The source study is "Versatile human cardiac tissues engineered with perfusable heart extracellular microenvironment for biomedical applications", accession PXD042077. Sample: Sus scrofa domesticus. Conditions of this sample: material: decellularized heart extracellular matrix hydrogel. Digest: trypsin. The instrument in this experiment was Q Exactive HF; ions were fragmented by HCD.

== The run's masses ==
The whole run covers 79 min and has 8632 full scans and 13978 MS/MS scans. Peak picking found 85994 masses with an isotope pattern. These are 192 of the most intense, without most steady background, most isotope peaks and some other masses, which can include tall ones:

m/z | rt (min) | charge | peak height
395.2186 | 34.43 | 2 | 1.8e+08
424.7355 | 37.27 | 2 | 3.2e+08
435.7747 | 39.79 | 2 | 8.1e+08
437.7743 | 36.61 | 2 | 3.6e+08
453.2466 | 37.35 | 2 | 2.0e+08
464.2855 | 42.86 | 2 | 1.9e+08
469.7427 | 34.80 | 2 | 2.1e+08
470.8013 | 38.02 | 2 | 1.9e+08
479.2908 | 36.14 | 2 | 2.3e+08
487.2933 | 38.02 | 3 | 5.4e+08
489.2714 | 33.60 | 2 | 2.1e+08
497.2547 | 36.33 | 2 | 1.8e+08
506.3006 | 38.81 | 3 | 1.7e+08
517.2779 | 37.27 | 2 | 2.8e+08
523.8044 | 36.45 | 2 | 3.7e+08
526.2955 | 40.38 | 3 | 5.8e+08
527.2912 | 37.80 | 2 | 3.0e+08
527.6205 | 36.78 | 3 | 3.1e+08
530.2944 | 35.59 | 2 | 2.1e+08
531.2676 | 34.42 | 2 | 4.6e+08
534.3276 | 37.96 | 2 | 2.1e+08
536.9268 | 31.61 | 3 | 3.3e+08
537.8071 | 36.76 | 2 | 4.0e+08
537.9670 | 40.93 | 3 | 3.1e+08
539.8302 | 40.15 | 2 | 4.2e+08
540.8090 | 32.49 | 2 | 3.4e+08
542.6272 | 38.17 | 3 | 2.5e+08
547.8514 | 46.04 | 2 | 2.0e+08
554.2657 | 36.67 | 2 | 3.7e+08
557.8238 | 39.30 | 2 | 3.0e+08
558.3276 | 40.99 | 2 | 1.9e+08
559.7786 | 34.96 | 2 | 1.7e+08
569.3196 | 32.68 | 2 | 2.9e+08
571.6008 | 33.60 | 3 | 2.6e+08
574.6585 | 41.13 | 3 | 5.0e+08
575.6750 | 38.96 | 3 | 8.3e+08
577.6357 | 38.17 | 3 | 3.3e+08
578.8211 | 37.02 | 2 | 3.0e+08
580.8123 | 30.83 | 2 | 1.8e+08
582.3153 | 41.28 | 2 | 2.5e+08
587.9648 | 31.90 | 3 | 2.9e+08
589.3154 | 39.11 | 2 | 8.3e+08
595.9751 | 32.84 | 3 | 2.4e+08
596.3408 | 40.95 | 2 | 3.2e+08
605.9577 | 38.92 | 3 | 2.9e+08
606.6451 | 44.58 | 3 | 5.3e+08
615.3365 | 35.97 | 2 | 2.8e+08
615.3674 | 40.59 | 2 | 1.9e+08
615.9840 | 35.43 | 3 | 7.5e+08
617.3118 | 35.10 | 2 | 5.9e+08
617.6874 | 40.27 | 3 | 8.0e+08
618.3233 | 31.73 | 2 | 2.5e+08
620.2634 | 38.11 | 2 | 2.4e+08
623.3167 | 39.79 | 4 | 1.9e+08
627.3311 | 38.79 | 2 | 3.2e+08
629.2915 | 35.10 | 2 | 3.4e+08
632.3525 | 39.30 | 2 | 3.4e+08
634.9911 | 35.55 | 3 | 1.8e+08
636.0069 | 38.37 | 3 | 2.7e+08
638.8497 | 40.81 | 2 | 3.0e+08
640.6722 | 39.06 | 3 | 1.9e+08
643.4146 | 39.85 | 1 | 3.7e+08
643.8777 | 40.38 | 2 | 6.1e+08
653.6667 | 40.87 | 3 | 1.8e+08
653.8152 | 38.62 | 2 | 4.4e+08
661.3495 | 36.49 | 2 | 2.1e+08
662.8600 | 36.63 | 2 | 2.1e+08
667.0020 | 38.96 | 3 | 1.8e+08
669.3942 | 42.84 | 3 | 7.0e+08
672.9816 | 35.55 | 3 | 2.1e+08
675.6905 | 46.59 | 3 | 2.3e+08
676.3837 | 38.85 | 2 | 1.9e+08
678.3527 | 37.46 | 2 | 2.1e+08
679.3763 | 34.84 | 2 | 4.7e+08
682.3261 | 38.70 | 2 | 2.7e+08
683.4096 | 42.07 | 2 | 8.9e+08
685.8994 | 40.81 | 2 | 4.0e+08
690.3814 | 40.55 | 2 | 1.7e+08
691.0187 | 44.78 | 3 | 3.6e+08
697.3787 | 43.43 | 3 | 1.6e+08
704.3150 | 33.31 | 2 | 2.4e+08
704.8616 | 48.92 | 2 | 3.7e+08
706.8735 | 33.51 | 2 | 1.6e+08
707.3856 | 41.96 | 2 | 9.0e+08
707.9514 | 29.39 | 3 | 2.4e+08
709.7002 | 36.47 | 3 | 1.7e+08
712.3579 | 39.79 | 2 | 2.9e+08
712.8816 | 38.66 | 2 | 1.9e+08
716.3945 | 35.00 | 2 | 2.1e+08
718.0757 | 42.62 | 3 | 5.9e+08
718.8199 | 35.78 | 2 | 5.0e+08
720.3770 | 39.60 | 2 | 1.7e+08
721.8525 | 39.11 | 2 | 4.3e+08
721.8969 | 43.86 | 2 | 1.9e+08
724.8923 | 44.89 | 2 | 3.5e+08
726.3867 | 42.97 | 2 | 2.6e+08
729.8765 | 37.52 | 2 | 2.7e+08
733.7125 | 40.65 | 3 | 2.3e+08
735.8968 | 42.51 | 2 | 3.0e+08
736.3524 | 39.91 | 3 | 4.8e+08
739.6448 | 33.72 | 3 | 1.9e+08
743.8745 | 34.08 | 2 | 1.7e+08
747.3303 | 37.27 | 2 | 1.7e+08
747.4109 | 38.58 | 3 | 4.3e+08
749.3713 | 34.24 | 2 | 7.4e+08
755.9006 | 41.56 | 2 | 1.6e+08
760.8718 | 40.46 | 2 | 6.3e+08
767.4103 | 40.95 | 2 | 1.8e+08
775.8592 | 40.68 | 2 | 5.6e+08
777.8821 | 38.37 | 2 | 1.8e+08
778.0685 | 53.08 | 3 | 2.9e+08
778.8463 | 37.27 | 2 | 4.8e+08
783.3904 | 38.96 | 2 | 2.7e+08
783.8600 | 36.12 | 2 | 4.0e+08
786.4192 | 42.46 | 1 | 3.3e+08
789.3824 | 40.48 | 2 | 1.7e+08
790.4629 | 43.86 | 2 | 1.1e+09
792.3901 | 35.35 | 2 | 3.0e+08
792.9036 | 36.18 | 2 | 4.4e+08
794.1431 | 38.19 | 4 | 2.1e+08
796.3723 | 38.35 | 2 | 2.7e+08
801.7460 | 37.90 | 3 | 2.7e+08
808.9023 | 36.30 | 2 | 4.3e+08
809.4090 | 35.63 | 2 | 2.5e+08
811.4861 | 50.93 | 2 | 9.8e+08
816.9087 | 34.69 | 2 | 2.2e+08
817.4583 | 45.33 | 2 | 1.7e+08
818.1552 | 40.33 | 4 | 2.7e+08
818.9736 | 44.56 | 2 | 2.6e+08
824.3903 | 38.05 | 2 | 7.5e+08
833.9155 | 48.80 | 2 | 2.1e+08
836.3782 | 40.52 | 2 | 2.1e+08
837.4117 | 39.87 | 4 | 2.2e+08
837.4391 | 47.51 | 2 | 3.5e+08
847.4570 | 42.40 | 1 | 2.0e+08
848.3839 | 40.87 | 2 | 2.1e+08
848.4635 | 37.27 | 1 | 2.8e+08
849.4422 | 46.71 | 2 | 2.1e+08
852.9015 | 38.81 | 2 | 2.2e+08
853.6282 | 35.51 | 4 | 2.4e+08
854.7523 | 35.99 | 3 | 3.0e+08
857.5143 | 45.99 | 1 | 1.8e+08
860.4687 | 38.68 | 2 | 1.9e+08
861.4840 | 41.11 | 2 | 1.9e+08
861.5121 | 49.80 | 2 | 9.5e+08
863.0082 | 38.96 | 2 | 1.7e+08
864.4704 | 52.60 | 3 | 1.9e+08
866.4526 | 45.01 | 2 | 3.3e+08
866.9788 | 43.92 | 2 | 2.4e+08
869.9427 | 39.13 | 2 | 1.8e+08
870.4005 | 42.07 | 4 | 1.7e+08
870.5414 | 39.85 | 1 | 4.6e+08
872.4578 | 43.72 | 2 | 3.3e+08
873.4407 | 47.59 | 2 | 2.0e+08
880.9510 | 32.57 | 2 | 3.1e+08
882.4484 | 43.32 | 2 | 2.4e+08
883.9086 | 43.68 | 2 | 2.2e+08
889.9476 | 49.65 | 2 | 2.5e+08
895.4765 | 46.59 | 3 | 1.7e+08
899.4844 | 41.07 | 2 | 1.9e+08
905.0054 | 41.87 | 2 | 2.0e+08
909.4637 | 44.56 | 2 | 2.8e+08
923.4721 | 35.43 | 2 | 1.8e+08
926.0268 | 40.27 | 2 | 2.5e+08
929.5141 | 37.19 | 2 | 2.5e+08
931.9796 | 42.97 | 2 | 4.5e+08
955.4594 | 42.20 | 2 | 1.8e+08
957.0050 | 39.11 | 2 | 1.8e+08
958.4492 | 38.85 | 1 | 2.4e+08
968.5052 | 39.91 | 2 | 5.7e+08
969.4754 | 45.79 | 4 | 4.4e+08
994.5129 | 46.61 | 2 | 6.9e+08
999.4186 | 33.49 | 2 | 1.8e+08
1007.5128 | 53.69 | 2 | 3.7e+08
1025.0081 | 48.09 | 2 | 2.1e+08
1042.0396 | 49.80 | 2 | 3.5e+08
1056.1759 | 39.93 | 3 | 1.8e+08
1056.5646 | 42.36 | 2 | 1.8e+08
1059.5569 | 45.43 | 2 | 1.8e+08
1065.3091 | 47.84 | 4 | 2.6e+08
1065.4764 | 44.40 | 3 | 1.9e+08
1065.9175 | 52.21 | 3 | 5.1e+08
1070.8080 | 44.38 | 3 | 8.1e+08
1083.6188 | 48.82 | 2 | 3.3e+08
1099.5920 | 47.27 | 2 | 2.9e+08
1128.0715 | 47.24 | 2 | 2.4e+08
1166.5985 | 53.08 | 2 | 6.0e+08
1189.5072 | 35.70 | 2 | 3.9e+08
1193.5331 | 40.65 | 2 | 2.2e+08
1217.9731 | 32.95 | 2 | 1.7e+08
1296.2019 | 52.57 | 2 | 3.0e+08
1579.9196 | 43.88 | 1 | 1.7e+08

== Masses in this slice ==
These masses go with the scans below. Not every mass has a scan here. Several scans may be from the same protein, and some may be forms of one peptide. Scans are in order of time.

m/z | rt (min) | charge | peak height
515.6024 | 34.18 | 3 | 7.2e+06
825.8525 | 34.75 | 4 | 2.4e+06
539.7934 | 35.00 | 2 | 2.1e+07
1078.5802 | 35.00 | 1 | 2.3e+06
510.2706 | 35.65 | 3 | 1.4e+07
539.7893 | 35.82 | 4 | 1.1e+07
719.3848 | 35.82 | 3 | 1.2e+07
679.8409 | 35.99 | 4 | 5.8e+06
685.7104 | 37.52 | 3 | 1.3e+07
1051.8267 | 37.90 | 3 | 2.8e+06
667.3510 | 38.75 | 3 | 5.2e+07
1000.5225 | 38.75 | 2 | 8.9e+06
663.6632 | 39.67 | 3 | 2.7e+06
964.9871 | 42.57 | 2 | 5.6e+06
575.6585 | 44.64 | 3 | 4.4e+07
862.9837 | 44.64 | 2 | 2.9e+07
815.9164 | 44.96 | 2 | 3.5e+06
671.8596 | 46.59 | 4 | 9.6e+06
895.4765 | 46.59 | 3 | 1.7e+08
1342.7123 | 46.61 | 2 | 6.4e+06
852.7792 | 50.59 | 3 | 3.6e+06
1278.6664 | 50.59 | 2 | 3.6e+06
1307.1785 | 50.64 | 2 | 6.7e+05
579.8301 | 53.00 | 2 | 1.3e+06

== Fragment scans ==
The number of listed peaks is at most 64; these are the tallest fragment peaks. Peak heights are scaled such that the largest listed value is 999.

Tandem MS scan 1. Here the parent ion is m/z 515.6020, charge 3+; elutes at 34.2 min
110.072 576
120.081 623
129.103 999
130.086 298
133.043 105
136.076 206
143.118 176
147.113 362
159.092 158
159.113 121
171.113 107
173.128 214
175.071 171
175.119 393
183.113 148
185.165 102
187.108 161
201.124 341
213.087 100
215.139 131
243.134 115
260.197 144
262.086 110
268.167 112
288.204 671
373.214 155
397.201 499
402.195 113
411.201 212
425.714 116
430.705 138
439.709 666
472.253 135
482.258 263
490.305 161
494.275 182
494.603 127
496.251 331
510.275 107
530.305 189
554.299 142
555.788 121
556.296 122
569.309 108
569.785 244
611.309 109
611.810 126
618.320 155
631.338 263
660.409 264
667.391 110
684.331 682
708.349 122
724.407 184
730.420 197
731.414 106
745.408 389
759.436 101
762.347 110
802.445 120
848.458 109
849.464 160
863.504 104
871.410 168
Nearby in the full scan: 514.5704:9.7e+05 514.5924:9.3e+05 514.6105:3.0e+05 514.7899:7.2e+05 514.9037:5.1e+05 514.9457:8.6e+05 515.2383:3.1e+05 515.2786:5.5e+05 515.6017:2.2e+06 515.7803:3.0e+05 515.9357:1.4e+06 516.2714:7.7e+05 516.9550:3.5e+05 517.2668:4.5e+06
Candidate sequences:
#1 DSLRPDHGLFM[Oxidation]IK 0.99
Annotation:
imm H	110.072
imm F	120.081
y1-H2O	129.103
y1-NH3	130.086
y1	147.113
a2	175.071
y2	260.197
b7-H2O 2+	402.195
b7 2+	411.201
b8-H2O 2+	430.705
b8 2+	439.709
b4	472.253
y4-CH4SO	490.305
b9 2+	496.251
y4	554.299
b5	569.309
b10 2+	569.785
y6-CH4SO	660.409
y5	667.391
b6	684.331
y6	724.407

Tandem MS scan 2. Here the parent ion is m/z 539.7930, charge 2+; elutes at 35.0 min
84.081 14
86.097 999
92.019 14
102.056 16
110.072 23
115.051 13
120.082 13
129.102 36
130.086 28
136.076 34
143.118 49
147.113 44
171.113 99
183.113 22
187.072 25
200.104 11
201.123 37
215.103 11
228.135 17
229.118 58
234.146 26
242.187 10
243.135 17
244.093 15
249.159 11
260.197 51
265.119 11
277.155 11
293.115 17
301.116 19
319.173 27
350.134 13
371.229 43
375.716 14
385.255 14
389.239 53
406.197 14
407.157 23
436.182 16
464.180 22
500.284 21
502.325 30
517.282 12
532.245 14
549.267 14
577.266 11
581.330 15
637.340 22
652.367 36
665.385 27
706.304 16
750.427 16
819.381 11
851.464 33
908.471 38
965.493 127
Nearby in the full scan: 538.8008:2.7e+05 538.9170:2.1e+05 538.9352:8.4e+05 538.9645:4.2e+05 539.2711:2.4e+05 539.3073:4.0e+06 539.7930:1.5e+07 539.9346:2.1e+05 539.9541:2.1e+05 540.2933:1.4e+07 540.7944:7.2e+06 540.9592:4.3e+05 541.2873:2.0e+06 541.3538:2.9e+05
Candidate sequences:
#1 IGGGEYIELK 0.99
Annotation:
imm K-NH3	84.081
imm L/I	86.097
imm E	102.056
int(GG)	115.051
y1-H2O	129.102
y1-NH3	130.086
imm Y	136.076
a2	143.118
y1	147.113
b2	171.113
int(GE)	187.072
b3	228.135
y2-H2O	242.187
int(IE)	243.135
int(GGE)	244.093
int(YI-CO)	249.159
y2	260.197
int(EY-CO)	265.119
int(YI)	277.155
int(EY)	293.115
int(GGGE)	301.116
int(GEY)	350.134
y3-H2O	371.229
y3	389.239
int(EYI)	406.197
int(GGEY)	407.157
y4	502.325
a6	549.267
b6	577.266
y5	665.385
b8	819.381
y7	851.464
y8	908.471
y9	965.493
Likely co-fragmented peptide: VDIIHDLPR, 2+, precursor 539.31. Ions: b2 215.103, y3 385.255, y4 500.284, y5 637.340, y6 750.427

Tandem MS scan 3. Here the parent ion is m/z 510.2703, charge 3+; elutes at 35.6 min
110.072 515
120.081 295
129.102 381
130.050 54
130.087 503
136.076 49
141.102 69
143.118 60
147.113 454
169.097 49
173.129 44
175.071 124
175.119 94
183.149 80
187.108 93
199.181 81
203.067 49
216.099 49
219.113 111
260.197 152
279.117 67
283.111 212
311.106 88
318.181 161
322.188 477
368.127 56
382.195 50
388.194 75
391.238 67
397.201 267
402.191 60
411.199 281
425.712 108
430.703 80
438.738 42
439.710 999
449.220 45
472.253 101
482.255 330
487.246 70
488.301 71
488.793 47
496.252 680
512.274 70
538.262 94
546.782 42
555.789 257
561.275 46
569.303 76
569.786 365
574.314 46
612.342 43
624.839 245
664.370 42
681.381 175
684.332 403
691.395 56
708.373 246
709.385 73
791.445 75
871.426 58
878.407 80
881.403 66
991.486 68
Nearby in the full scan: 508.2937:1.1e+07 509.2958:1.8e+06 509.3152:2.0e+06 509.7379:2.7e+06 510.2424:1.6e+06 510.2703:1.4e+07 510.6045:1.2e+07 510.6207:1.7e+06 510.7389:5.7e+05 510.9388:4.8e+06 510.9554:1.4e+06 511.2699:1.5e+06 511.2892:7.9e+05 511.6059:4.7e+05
Compared with scan 1, this peptide measures about 16.00 Da lighter. The peaks in common include that scan's b5, b6, b7 2+, b8 2+, b9 2+, b10 2+, y1 and y2.
Candidate sequences:
#1 DSLRPDHGLFMIK 0.99
Annotation:
imm H	110.072
imm F	120.081
y1-H2O	129.102
y1-NH3	130.087
y1	147.113
a2	175.071
b2	203.067
y2	260.197
int(FM)	279.117
int(GLF)	318.181
y3	391.238
b7-H2O 2+	402.191
b7 2+	411.199
b8-H2O 2+	430.703
b8 2+	439.710
int(GLFM)	449.220
b4	472.253
b9-H2O 2+	487.246
b9 2+	496.252
b10-NH3 2+	561.275
b5	569.303
b10 2+	569.786
b6	684.332
b8	878.407

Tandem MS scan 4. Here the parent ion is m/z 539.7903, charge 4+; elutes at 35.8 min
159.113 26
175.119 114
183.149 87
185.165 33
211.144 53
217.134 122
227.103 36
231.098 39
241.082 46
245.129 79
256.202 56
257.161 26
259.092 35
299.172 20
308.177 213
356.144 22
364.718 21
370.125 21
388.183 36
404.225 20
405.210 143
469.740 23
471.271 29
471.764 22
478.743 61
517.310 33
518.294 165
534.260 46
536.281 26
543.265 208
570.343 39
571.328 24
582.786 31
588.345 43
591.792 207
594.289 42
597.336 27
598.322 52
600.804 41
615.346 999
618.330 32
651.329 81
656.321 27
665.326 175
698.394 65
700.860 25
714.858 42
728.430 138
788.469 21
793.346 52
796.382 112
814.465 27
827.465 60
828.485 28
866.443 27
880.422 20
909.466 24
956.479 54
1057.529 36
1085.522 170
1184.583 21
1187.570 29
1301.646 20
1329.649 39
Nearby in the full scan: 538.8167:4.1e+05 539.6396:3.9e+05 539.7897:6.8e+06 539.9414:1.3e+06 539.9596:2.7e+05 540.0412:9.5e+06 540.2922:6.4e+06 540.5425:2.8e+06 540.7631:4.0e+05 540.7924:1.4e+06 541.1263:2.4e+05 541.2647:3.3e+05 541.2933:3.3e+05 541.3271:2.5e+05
Candidate sequences:
#1 RKGEVQEEEPFVLPLTER 0.99
Annotation:
y1	175.119
int(LP-CO)	183.149
int(LP)	211.144
int(PF-CO)	217.134
int(EP)	227.103
int(TE)	231.098
int(EE-H2O)	241.082
int(PF)	245.129
int(EE)	259.092
y5-H2O 2+	299.172
y5 2+	308.177
int(EEP)	356.144
y6 2+	364.718
y3-NH3	388.183
y3	405.210
b8-H2O 2+	469.740
b4	471.271
b8 2+	478.743
y4	518.294
b9-H2O 2+	534.260
b9 2+	543.265
b10-H2O 2+	582.786
b10 2+	591.792
y5-H2O	597.336
y5-NH3	598.322
y5	615.346
b16 3+	618.330
b11-H2O 2+	656.321
b11 2+	665.326
b6	698.394
b12 2+	714.858
y6	728.430
b8	956.479
a9	1057.529
b9	1085.522
a11	1301.646
b11	1329.649

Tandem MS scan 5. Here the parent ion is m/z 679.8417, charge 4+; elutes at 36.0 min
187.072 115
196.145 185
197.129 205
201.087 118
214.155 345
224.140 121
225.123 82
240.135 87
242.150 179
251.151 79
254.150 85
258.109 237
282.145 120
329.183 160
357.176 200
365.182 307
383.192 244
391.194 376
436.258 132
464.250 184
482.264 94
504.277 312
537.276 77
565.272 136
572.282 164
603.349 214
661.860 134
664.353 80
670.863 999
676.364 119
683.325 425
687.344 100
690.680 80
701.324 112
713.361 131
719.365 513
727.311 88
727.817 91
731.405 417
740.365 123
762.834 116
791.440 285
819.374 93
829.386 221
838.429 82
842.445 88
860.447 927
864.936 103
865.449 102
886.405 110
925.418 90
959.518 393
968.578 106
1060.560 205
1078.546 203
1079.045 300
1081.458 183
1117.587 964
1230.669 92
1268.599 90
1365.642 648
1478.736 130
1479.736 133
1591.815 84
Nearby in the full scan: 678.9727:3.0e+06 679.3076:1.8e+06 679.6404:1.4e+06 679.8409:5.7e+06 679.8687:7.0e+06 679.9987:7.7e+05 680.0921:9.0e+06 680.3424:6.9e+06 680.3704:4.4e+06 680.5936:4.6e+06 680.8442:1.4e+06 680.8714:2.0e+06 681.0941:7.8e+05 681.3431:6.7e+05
Candidate sequences:
#1 [Carbamidomethyl]-VAEGVPTTQHLLPGLMEGQEYSFR 0.20
#2 VAEGVPTTQH[Carbamidomethyl]LLPGLMEGQEYSFR 0.10
#3 VAEGVPTTQHLLPGLM[Carbamidomethyl]EGQEYSFR 0.05
The doubt is over which residue is modified.
Annotation, assuming the first:
a3	329.183
b3	357.176
y4	572.282
y5	701.324
y6	829.386
b16-H2O 2+	842.445
y7	886.405

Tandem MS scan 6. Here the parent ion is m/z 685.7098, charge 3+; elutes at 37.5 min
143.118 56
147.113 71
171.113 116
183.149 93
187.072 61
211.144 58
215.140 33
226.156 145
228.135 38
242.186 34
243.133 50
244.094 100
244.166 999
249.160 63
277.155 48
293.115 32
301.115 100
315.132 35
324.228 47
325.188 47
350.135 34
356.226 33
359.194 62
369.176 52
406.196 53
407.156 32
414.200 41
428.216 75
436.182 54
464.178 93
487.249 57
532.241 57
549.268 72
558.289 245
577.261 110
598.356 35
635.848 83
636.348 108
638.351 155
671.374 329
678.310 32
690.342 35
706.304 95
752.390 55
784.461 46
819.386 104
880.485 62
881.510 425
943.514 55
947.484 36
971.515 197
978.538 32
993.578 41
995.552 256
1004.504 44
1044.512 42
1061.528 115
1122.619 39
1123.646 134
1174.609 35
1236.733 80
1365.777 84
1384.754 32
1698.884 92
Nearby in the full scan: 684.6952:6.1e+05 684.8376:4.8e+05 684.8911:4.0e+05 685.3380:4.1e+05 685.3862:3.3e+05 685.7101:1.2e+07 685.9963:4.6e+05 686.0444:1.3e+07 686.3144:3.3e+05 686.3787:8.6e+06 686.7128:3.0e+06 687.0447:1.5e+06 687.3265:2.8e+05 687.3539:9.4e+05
Against scan 2, the neutral mass is about 976.54 Da heavier. Recurring here: scan 2's b2, b3, b6, b8 and y1. Moved by the same mass: scan 2's y2 to 1236.733 (y11 here), y3 to 1365.777 (y12 here).
Candidate sequences:
#1 IGGGEYIELKNPIIAQDPK 0.99
Annotation:
a2	143.118
y1	147.113
b2	171.113
int(PI-CO)	183.149
int(GE)	187.072
int(PI)	211.144
int(IE-CO)	215.140
y2-H2O	226.156
b3	228.135
int(LK)	242.186
int(IE)	243.133
int(QD)	244.094
y2	244.166
int(YI-CO)	249.160
int(YI)	277.155
int(EY)	293.115
int(GGGE)	301.115
int(AQD)	315.132
int(PII)	324.228
int(NPI)	325.188
int(GEY)	350.135
y3	359.194
int(EYI)	406.196
int(GGEY)	407.156
b5	414.200
int(IAQD)	428.216
y4	487.249
a6	549.268
y5	558.289
b6	577.261
int(PIIAQD)	638.351
y6	671.374
b7	690.342
y7	784.461
b8	819.386
y8	881.510
y18 2+	971.515
y9-NH3	978.538
y9	995.552
y10	1123.646
b11	1174.609
y11	1236.733
y12	1365.777
b13	1384.754

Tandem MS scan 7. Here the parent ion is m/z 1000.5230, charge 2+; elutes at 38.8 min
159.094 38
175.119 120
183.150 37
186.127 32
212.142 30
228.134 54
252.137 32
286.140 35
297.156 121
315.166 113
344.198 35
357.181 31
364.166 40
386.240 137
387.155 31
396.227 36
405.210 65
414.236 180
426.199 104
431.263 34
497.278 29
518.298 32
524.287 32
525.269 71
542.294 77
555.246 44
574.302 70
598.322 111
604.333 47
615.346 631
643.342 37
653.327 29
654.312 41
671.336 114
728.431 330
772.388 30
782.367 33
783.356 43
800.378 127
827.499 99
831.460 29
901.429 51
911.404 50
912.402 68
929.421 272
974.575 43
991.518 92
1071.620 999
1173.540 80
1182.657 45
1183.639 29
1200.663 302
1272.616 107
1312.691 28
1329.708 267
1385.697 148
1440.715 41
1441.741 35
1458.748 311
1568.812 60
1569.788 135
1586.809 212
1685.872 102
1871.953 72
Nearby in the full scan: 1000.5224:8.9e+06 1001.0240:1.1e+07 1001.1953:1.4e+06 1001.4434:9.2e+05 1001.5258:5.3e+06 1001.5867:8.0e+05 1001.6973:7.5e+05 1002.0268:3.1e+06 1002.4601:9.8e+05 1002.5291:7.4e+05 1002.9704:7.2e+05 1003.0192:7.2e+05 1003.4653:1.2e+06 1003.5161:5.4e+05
Against scan 4, the neutral mass is about 156.10 Da lighter. Shared peaks include that scan's y1, y3, y4, y5 and y6. Shifted by that mass: that scan's b4 to 315.166 (b3 here), b6 to 542.294 (b5 here), b8 to 800.378 (b7 here), b9 to 929.421 (b8 here), b11 to 1173.540 (b10 here).
Candidate sequences:
#1 KGEVQEEEPFVLPLTER 0.99
Annotation:
y1	175.119
b2	186.127
int(VQ)	228.134
int(GEV)	286.140
b3-H2O	297.156
b3	315.166
int(PFV)	344.198
a4	386.240
b4-H2O	396.227
y3	405.210
b4	414.236
y4	518.298
b5-H2O	524.287
b5-NH3	525.269
b5	542.294
y5-NH3	598.322
y5	615.346
a6	643.342
b6-H2O	653.327
b6-NH3	654.312
b6	671.336
y6	728.431
a7	772.388
b7-H2O	782.367
b7-NH3	783.356
b7	800.378
y7	827.499
a8	901.429
b8-H2O	911.404
b8-NH3	912.402
b8	929.421
y8	974.575
prec-H2O 2+	991.518
y9	1071.620
b10	1173.540
y10-H2O	1182.657
y10-NH3	1183.639
y10	1200.663
b11	1272.616
y11-NH3	1312.691
y11	1329.708
b12	1385.697
y12	1458.748
y13-NH3	1569.788
y13	1586.809
y14	1685.872
y16	1871.953

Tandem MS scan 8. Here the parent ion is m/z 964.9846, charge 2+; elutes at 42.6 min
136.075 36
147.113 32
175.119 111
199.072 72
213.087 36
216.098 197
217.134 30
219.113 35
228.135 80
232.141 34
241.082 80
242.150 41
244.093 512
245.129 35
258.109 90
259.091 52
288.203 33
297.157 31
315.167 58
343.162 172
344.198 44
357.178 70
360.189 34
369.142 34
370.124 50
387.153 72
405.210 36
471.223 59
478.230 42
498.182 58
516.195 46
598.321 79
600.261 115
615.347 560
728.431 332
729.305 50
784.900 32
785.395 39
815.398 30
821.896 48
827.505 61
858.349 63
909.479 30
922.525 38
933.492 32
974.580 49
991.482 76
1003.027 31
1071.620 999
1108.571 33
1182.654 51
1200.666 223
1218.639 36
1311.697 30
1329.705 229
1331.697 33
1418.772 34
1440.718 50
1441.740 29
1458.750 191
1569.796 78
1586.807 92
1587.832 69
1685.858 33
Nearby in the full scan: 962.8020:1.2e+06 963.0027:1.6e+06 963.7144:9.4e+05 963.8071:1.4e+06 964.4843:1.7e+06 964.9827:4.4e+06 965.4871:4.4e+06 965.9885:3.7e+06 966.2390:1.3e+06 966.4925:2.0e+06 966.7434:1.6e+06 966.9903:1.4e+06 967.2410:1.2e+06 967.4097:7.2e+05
Compared with scan 7, the neutral mass is about 71.08 Da lighter. Recurring here: that scan's y5, y6, y7, y9, y10, y11, y12 and y13. Moved by the same mass: that scan's b3 to 244.093 (b2 here), b4 to 343.162 (b3 here), b5 to 471.223 (b4 here), b6 to 600.261 (b5 here), b7 to 729.305 (b6 here).
Candidate sequences:
#1 [Carbamidomethyl]-GEVQEEEPFVLPLTER 0.75
Annotation:
y1	175.119
a2	216.098
int(PF-CO)	217.134
int(VQ)	228.135
int(EE-H2O)	241.082
b2	244.093
int(PF)	245.129
int(QE)	258.109
int(EE)	259.091
a3	315.167
b3	343.162
int(PFV)	344.198
int(EVQ)	357.178
int(QEE-H2O)	369.142
int(QEE)	387.153
y3	405.210
b4	471.223
int(QEEE)	516.195
y5-NH3	598.321
b5	600.261
y5	615.347
y6	728.431
b6	729.305
y13-H2O 2+	784.900
y13-NH3 2+	785.395
y7	827.505
b7	858.349
y9	1071.620
y10-H2O	1182.654
y10	1200.666
y11-H2O	1311.697
y11	1329.705
y12	1458.750
y13	1586.807

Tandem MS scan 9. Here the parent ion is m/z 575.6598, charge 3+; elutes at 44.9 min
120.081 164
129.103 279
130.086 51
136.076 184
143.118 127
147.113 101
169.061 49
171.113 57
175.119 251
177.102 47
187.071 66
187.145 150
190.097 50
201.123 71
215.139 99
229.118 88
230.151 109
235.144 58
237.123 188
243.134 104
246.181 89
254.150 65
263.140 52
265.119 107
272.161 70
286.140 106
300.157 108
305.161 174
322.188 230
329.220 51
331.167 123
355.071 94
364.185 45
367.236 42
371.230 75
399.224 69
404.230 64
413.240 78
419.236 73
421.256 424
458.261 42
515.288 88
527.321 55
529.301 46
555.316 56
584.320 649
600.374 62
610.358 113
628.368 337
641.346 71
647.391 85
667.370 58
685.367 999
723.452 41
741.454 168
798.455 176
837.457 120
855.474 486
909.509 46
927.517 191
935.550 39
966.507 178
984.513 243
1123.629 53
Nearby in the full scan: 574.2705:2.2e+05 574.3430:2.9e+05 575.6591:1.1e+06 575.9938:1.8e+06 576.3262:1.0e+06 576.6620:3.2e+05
Candidate sequences:
#1 TKVEGLLEGLTYVFR 0.98
Annotation:
imm F	120.081
imm Y	136.076
int(GL-CO)	143.118
int(EG-H2O)	169.061
int(GL)	171.113
y1	175.119
int(EG)	187.071
int(LT-CO)	187.145
int(VE-CO)	201.123
int(LT)	215.139
int(VE)	229.118
b2	230.151
int(YV-CO)	235.144
int(TY-CO)	237.123
int(LE)	243.134
int(GLT-H2O)	254.150
int(YV)	263.140
int(TY)	265.119
int(GLT)	272.161
int(VEG)	286.140
int(EGL)	300.157
y2-NH3	305.161
y2	322.188
b3	329.220
int(TYV)	364.185
b7 2+	371.230
int(VEGL)	399.224
y3-NH3	404.230
int(EGLL)	413.240
y7-H2O 2+	419.236
y3	421.256
b4	458.261
b5	515.288
y4	584.320
a6	600.374
b6-H2O	610.358
b6	628.368
y5	685.367
b7	741.454
y6	798.455
y7-H2O	837.457
y7	855.474
b9-H2O	909.509
b9	927.517
y8-H2O	966.507
y8	984.513
b11-H2O	1123.629

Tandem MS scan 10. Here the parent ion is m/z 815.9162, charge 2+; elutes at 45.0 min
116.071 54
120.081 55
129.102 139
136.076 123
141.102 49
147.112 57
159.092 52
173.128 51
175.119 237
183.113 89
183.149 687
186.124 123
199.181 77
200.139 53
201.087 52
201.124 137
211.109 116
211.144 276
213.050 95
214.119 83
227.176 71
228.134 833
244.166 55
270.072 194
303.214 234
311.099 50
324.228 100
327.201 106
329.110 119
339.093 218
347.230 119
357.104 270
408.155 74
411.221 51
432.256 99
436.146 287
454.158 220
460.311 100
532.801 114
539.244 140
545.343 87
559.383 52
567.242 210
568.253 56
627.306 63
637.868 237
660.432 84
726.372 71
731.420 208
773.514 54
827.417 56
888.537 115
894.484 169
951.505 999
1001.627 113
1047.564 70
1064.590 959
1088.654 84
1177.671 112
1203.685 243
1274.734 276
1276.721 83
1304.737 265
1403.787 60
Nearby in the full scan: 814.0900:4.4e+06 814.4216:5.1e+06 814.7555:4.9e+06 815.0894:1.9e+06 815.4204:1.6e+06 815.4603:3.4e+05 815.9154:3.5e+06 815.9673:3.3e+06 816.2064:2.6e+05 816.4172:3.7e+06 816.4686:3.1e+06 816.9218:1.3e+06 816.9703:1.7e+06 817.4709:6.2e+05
Candidate sequences:
#1 DN[Ammonia-loss]GSPILGYWLEKR 0.70
Annotation:
imm Y	136.076
imm W	159.092
y1	175.119
int(PI-CO)	183.149
int(IL-CO)	199.181
int(PI)	211.144
b2	213.050
int(IL)	227.176
b3	270.072
y2	303.214
int(PIL)	324.228
a4	329.110
b4-H2O	339.093
b4	357.104
y3	432.256
b5-H2O	436.146
b5	454.158
y8 2+	532.801
a6	539.244
y4	545.343
b6	567.242
y10 2+	637.868
y5	731.420
y6	894.484
y7	951.505
y8-NH3	1047.564
y8	1064.590
y9	1177.671
y10	1274.734

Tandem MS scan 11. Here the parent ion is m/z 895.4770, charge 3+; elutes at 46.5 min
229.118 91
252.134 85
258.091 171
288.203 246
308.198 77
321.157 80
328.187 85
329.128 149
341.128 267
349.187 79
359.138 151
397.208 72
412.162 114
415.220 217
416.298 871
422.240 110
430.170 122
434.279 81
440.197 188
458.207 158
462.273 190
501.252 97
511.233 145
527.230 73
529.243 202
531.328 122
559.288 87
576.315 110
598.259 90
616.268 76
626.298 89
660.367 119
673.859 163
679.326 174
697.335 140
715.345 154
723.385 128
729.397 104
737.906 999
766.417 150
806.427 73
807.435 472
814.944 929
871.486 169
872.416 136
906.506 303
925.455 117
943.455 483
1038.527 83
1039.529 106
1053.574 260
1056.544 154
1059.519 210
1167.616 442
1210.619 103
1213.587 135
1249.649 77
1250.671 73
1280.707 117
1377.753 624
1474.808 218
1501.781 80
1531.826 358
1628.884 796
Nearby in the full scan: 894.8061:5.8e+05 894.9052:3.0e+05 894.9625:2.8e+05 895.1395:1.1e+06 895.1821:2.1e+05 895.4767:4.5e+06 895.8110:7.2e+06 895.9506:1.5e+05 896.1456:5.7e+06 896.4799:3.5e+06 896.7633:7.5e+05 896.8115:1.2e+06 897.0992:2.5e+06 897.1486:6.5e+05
Candidate sequences:
#1 APC[Carbamidomethyl]TVSVLDIPGPPINFVFEDIRK 0.98
Annotation:
int(LD)	229.118
int(PGP)	252.134
int(PC[Carbamidomethyl])	258.091
int(PPI)	308.198
int(VLD)	328.187
b3	329.128
int(PC[Carbamidomethyl]T-H2O)	341.128
int(PGPP)	349.187
int(PC[Carbamidomethyl]T)	359.138
b4-H2O	412.162
int(SVLD)	415.220
y3	416.298
int(PPIN)	422.240
int(PC[Carbamidomethyl]TV)	458.207
int(PGPPI)	462.273
a5	501.252
b5-H2O	511.233
b5	529.243
y4	531.328
int(PGPPIN)	576.315
b6-H2O	598.259
y5	660.367
b7-H2O	697.335
b7	715.345
y12-NH3 2+	729.397
y12 2+	737.906
y13 2+	766.417
y14-NH3 2+	806.427
y6	807.435
y14 2+	814.944
y15 2+	871.486
y7	906.506
b9	943.455
b10-H2O	1038.527
b10-H2O isotope	1039.529
y8	1053.574
b10	1056.544
y9	1167.616
b12	1210.619
y22-H2O 2+	1249.649
y10	1280.707
y11	1377.753
y12	1474.808
y13	1531.826
y14	1628.884

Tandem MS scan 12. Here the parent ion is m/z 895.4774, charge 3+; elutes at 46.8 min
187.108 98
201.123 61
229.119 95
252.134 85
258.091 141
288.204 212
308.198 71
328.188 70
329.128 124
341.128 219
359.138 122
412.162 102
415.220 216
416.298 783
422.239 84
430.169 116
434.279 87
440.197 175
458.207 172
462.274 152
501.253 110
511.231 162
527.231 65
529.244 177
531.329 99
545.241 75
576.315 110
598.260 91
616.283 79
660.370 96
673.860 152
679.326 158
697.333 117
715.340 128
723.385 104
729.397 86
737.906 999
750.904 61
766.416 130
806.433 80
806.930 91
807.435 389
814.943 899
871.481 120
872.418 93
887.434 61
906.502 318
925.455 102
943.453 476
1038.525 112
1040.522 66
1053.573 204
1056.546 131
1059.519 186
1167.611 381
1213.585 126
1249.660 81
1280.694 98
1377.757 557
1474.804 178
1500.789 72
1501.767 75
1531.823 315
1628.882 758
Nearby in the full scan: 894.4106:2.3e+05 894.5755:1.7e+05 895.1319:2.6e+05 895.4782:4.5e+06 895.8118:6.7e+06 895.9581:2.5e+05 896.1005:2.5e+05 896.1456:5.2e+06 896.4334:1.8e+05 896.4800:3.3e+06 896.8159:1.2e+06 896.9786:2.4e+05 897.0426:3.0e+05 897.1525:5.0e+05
The same precursor as scan 11 and at about the same time. Recurring here: that scan's y11, y12, y12 2+, y13, y13 2+, y14, y14 2+ and y15 2+.
Candidate sequences:
#1 APC[Carbamidomethyl]TVSVLDIPGPPINFVFEDIRK 0.98
Annotation:
int(VS)	187.108
int(TV)	201.123
int(LD)	229.119
int(PGP)	252.134
int(PC[Carbamidomethyl])	258.091
int(PPI)	308.198
int(VLD)	328.188
b3	329.128
int(PC[Carbamidomethyl]T-H2O)	341.128
int(PC[Carbamidomethyl]T)	359.138
b4-H2O	412.162
int(SVLD)	415.220
y3	416.298
int(PPIN)	422.239
b4	430.169
int(PC[Carbamidomethyl]TV)	458.207
int(PGPPI)	462.274
b5-H2O	511.231
b5	529.244
y4	531.329
int(PC[Carbamidomethyl]TVS)	545.241
int(PGPPIN)	576.315
b6-H2O	598.260
b6	616.283
y5	660.370
b7-H2O	697.333
b7	715.340
y12-NH3 2+	729.397
y12 2+	737.906
y13 2+	766.416
y14-NH3 2+	806.433
y14-NH3 2+ isotope	806.930
y6	807.435
y14 2+	814.943
y15 2+	871.481
y7	906.502
b9-H2O	925.455
b9	943.453
b10-H2O	1038.525
y8	1053.573
b10	1056.546
y9	1167.611
y22-H2O 2+	1249.660
y10	1280.694
y11	1377.757
y12	1474.804
y13	1531.823
y14	1628.882

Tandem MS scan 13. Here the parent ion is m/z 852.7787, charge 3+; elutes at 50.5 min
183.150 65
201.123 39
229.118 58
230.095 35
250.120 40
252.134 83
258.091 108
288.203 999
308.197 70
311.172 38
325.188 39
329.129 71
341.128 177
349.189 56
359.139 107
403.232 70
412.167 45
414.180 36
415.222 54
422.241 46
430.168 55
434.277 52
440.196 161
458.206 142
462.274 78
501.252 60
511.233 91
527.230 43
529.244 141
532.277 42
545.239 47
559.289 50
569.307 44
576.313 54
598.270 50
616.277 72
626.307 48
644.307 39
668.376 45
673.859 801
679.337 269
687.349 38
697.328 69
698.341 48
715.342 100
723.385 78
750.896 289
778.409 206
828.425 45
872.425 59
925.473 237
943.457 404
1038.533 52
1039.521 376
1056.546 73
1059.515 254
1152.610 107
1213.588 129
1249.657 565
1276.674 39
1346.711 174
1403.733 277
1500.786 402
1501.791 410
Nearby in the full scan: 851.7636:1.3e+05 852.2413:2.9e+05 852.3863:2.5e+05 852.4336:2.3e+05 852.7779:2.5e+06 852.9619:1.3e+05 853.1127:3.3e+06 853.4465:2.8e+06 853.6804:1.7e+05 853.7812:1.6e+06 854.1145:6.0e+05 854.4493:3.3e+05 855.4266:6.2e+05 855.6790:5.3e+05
Against scan 11, this peptide measures about 128.09 Da lighter. Recurring here: that scan's b3, b5, b7, b9 and b10. Shifted by that mass: scan 11's y3 to 288.203 (y2 here), y4 to 403.232 (y3 here), y5 to 532.277 (y4 here), y6 to 679.337 (y5 here), y7 to 778.409 (y6 here).
Candidate sequences:
#1 APC[Carbamidomethyl]TVSVLDIPGPPINFVFEDIR 0.99
Annotation:
int(TV)	201.123
int(LD)	229.118
int(PC[Carbamidomethyl]-CO)	230.095
int(PGP)	252.134
int(PC[Carbamidomethyl])	258.091
y2	288.203
int(PPI)	308.197
int(PIN)	325.188
b3	329.129
int(PC[Carbamidomethyl]T-H2O)	341.128
int(PGPP)	349.189
int(PC[Carbamidomethyl]T)	359.139
y3	403.232
b4-H2O	412.167
int(SVLD)	415.222
int(PPIN)	422.241
int(PC[Carbamidomethyl]TV)	458.206
int(PGPPI)	462.274
a5	501.252
b5-H2O	511.233
b5	529.244
y4	532.277
int(PC[Carbamidomethyl]TVS)	545.239
int(PPINF)	569.307
int(PGPPIN)	576.313
b6-H2O	598.270
b6	616.277
int(PC[Carbamidomethyl]TVSV)	644.307
int(PPINFV)	668.376
y11 2+	673.859
y5	679.337
a7	687.349
b7-H2O	697.328
b7	715.342
y13 2+	750.896
y6	778.409
b8	828.425
y7	925.473
b9	943.457
b10-H2O	1038.533
y8	1039.521
b10	1056.546
y9	1152.610
y10	1249.657
y11	1346.711
y12	1403.733
y13	1500.786
y13 isotope	1501.791

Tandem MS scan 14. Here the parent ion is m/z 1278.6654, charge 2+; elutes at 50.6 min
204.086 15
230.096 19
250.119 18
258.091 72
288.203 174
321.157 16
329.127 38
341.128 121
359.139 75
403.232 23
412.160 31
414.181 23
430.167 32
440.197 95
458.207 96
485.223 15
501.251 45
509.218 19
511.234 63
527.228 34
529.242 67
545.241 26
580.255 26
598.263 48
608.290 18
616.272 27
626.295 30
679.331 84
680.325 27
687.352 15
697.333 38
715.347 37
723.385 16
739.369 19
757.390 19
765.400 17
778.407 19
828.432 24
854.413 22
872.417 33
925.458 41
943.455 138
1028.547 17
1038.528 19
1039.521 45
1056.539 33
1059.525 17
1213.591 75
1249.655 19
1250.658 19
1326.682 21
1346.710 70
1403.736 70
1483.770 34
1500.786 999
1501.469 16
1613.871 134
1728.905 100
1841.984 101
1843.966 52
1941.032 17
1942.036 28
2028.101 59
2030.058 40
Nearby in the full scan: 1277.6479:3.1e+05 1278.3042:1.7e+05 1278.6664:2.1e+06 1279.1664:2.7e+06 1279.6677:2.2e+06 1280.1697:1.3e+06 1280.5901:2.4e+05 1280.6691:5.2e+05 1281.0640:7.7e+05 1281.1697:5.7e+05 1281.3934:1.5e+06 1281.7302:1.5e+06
The same neutral mass as scan 13, at another charge and at about the same time. The peaks in common include scan 13's y3, y5, y6, y8, y10, y11, y12 and y13.
Candidate sequences:
#1 APC[Carbamidomethyl]TVSVLDIPGPPINFVFEDIR 0.99
Annotation:
int(PC[Carbamidomethyl]-CO)	230.096
int(PC[Carbamidomethyl])	258.091
y2	288.203
b3	329.127
int(PC[Carbamidomethyl]T-H2O)	341.128
int(PC[Carbamidomethyl]T)	359.139
y3	403.232
b4-H2O	412.160
b4	430.167
int(PC[Carbamidomethyl]TV)	458.207
a5	501.251
b5-H2O	511.234
b5	529.242
int(PC[Carbamidomethyl]TVS)	545.241
b6-H2O	598.263
b6	616.272
y5	679.331
a7	687.352
b7-H2O	697.333
b7	715.347
y6	778.407
b8	828.432
b9-H2O	925.458
b9	943.455
a10	1028.547
b10-H2O	1038.528
y8	1039.521
b10	1056.539
y10	1249.655
y10 isotope	1250.658
y11	1346.710
y12	1403.736
y13-NH3	1483.770
y13	1500.786
y14	1613.871
y15	1728.905
y16	1841.984
y17	1941.032
y17 isotope	1942.036
y18	2028.101

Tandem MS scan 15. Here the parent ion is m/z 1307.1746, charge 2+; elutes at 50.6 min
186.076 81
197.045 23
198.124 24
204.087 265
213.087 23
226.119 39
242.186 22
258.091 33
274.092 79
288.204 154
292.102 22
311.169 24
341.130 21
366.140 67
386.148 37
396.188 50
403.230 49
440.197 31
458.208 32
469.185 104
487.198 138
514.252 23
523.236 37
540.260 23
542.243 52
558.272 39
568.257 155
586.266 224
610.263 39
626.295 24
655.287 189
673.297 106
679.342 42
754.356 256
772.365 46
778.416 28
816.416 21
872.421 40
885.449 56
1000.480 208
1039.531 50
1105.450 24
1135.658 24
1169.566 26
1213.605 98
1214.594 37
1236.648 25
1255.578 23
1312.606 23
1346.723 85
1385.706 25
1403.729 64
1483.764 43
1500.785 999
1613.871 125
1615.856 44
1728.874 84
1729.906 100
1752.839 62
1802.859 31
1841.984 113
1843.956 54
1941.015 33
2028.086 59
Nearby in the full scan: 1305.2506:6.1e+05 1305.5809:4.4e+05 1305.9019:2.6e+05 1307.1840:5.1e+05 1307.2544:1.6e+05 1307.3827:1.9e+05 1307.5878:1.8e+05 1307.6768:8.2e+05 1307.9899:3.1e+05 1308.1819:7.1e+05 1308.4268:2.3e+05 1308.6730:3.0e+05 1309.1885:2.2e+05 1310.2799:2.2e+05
Compared with scan 14, the neutral mass is about 57.02 Da heavier. Recurring here: that scan's y6, y8, y11, y12, y13, y14, y16 and y18. Moved by the same mass: scan 14's b3 to 386.148, b4 to 487.198, b5 to 586.266, b6 to 673.297, b7 to 772.365.
Candidate sequences:
#1 [Carbamidomethyl]-APC[Carbamidomethyl]TVSVLDIPGPPINFVFEDIR 0.75
Annotation:
a2	198.124
b2	226.119
int(PC[Carbamidomethyl])	258.091
y2	288.204
b3	386.148
y3	403.230
int(PC[Carbamidomethyl]TV)	458.208
b4-H2O	469.185
b4	487.198
a5	558.272
b5-H2O	568.257
b5	586.266
b6-H2O	655.287
b6	673.297
y5	679.342
b7-H2O	754.356
b7	772.365
y6	778.416
b8	885.449
b9	1000.480
y8	1039.531
y11	1346.723
y12	1403.729
y13-NH3	1483.764
y13	1500.785
y14	1613.871
y16	1841.984
y18	2028.086

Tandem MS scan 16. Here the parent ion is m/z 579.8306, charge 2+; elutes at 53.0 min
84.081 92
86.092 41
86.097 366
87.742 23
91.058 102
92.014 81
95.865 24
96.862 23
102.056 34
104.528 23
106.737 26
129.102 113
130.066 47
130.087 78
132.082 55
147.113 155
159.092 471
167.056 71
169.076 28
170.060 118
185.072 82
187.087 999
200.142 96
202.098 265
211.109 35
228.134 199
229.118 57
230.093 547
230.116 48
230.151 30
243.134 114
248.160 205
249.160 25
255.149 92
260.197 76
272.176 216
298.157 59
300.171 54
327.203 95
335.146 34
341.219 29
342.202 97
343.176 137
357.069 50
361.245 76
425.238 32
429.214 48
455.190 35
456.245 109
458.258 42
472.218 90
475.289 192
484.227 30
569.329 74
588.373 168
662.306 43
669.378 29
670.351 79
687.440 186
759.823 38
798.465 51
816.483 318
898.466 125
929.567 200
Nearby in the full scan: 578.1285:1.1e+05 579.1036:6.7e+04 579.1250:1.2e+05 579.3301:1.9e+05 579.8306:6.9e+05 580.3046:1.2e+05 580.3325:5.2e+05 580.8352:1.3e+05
Candidate sequences:
#1 [Carbamyl]-WLEVINITK 0.90
Annotation:
imm K-NH3	84.081
imm L/I	86.097
imm E	102.056
y1-H2O	129.102
y1-NH3	130.087
y1	147.113
imm W	159.092
a1	202.098
int(EV-H2O)	211.109
int(IN)	228.134
int(EV)	229.118
b1	230.093
y2-H2O	230.151
int(LE)	243.134
y2	248.160
int(VIN)	327.203
int(INI)	341.219
int(LEV)	342.202
b2	343.176
y3	361.245
int(EVIN)	456.245
y4-NH3	458.258
b3	472.218
y4	475.289
y5	588.373
y6	687.440
y7-H2O	798.465
y7	816.483
y8	929.567

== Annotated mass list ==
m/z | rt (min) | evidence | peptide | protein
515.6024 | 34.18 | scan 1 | DSLRPDHGLFM[Oxidation]IK | Titin (A0A8D0P1X1)
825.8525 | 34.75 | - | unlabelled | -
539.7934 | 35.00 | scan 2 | IGGGEYIELK | Titin (A0A8D0P1X1)
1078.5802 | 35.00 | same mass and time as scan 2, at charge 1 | IGGGEYIELK | Titin (A0A8D0P1X1)
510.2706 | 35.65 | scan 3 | DSLRPDHGLFMIK | Titin (A0A8D0P1X1)
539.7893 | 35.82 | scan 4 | RKGEVQEEEPFVLPLTER | Titin (A0A8D0P1X1)
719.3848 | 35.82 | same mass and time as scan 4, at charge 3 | RKGEVQEEEPFVLPLTER | Titin (A0A8D0P1X1)
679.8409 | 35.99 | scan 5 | [Carbamidomethyl]-VAEGVPTTQHLLPGLMEGQEYSFR (only a guess) | Titin (A0A8D0P1X1), if the peptide is right
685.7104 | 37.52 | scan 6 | IGGGEYIELKNPIIAQDPK | Titin (A0A8D0P1X1)
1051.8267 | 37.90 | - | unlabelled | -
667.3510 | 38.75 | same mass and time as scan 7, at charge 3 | KGEVQEEEPFVLPLTER | Titin (A0A8D0P1X1)
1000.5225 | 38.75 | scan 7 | KGEVQEEEPFVLPLTER | Titin (A0A8D0P1X1)
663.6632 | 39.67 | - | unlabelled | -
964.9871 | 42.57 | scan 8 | [Carbamidomethyl]-GEVQEEEPFVLPLTER (uncertain) | Titin (A0A8D0P1X1), if the peptide is right
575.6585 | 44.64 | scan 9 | TKVEGLLEGLTYVFR | Titin (A0A8D0P1X1)
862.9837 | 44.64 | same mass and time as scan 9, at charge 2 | TKVEGLLEGLTYVFR | Titin (A0A8D0P1X1)
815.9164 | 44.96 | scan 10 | DN[Ammonia-loss]GSPILGYWLEKR (uncertain) | Titin (A0A8D0P1X1), if the peptide is right
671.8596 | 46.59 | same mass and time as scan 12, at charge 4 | APC[Carbamidomethyl]TVSVLDIPGPPINFVFEDIRK | Titin (A0A8D0P1X1)
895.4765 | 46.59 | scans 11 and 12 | APC[Carbamidomethyl]TVSVLDIPGPPINFVFEDIRK | Titin (A0A8D0P1X1)
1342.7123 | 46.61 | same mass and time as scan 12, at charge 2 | APC[Carbamidomethyl]TVSVLDIPGPPINFVFEDIRK | Titin (A0A8D0P1X1)
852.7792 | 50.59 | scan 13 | APC[Carbamidomethyl]TVSVLDIPGPPINFVFEDIR | Titin (A0A8D0P1X1)
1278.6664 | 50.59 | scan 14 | APC[Carbamidomethyl]TVSVLDIPGPPINFVFEDIR | Titin (A0A8D0P1X1)
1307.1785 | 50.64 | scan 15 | [Carbamidomethyl]-APC[Carbamidomethyl]TVSVLDIPGPPINFVFEDIR (uncertain) | Titin (A0A8D0P1X1), if the peptide is right
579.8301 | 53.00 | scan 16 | [Carbamyl]-WLEVINITK | Titin (A0A8D0P1X1)

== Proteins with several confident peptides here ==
- Scans 1, 2, 3, 4, 6, 7, 9, 11, 12, 13, 14 and 16: 9 peptides of Titin (A0A8D0P1X1). These scans cover residues 7697-7705, 8167-8185, 8344-8361, 8378-8390, 8400-8423 and 8569-8583 of its 27034 residues. Scans 5, 8, 10 and 15 may belong here too.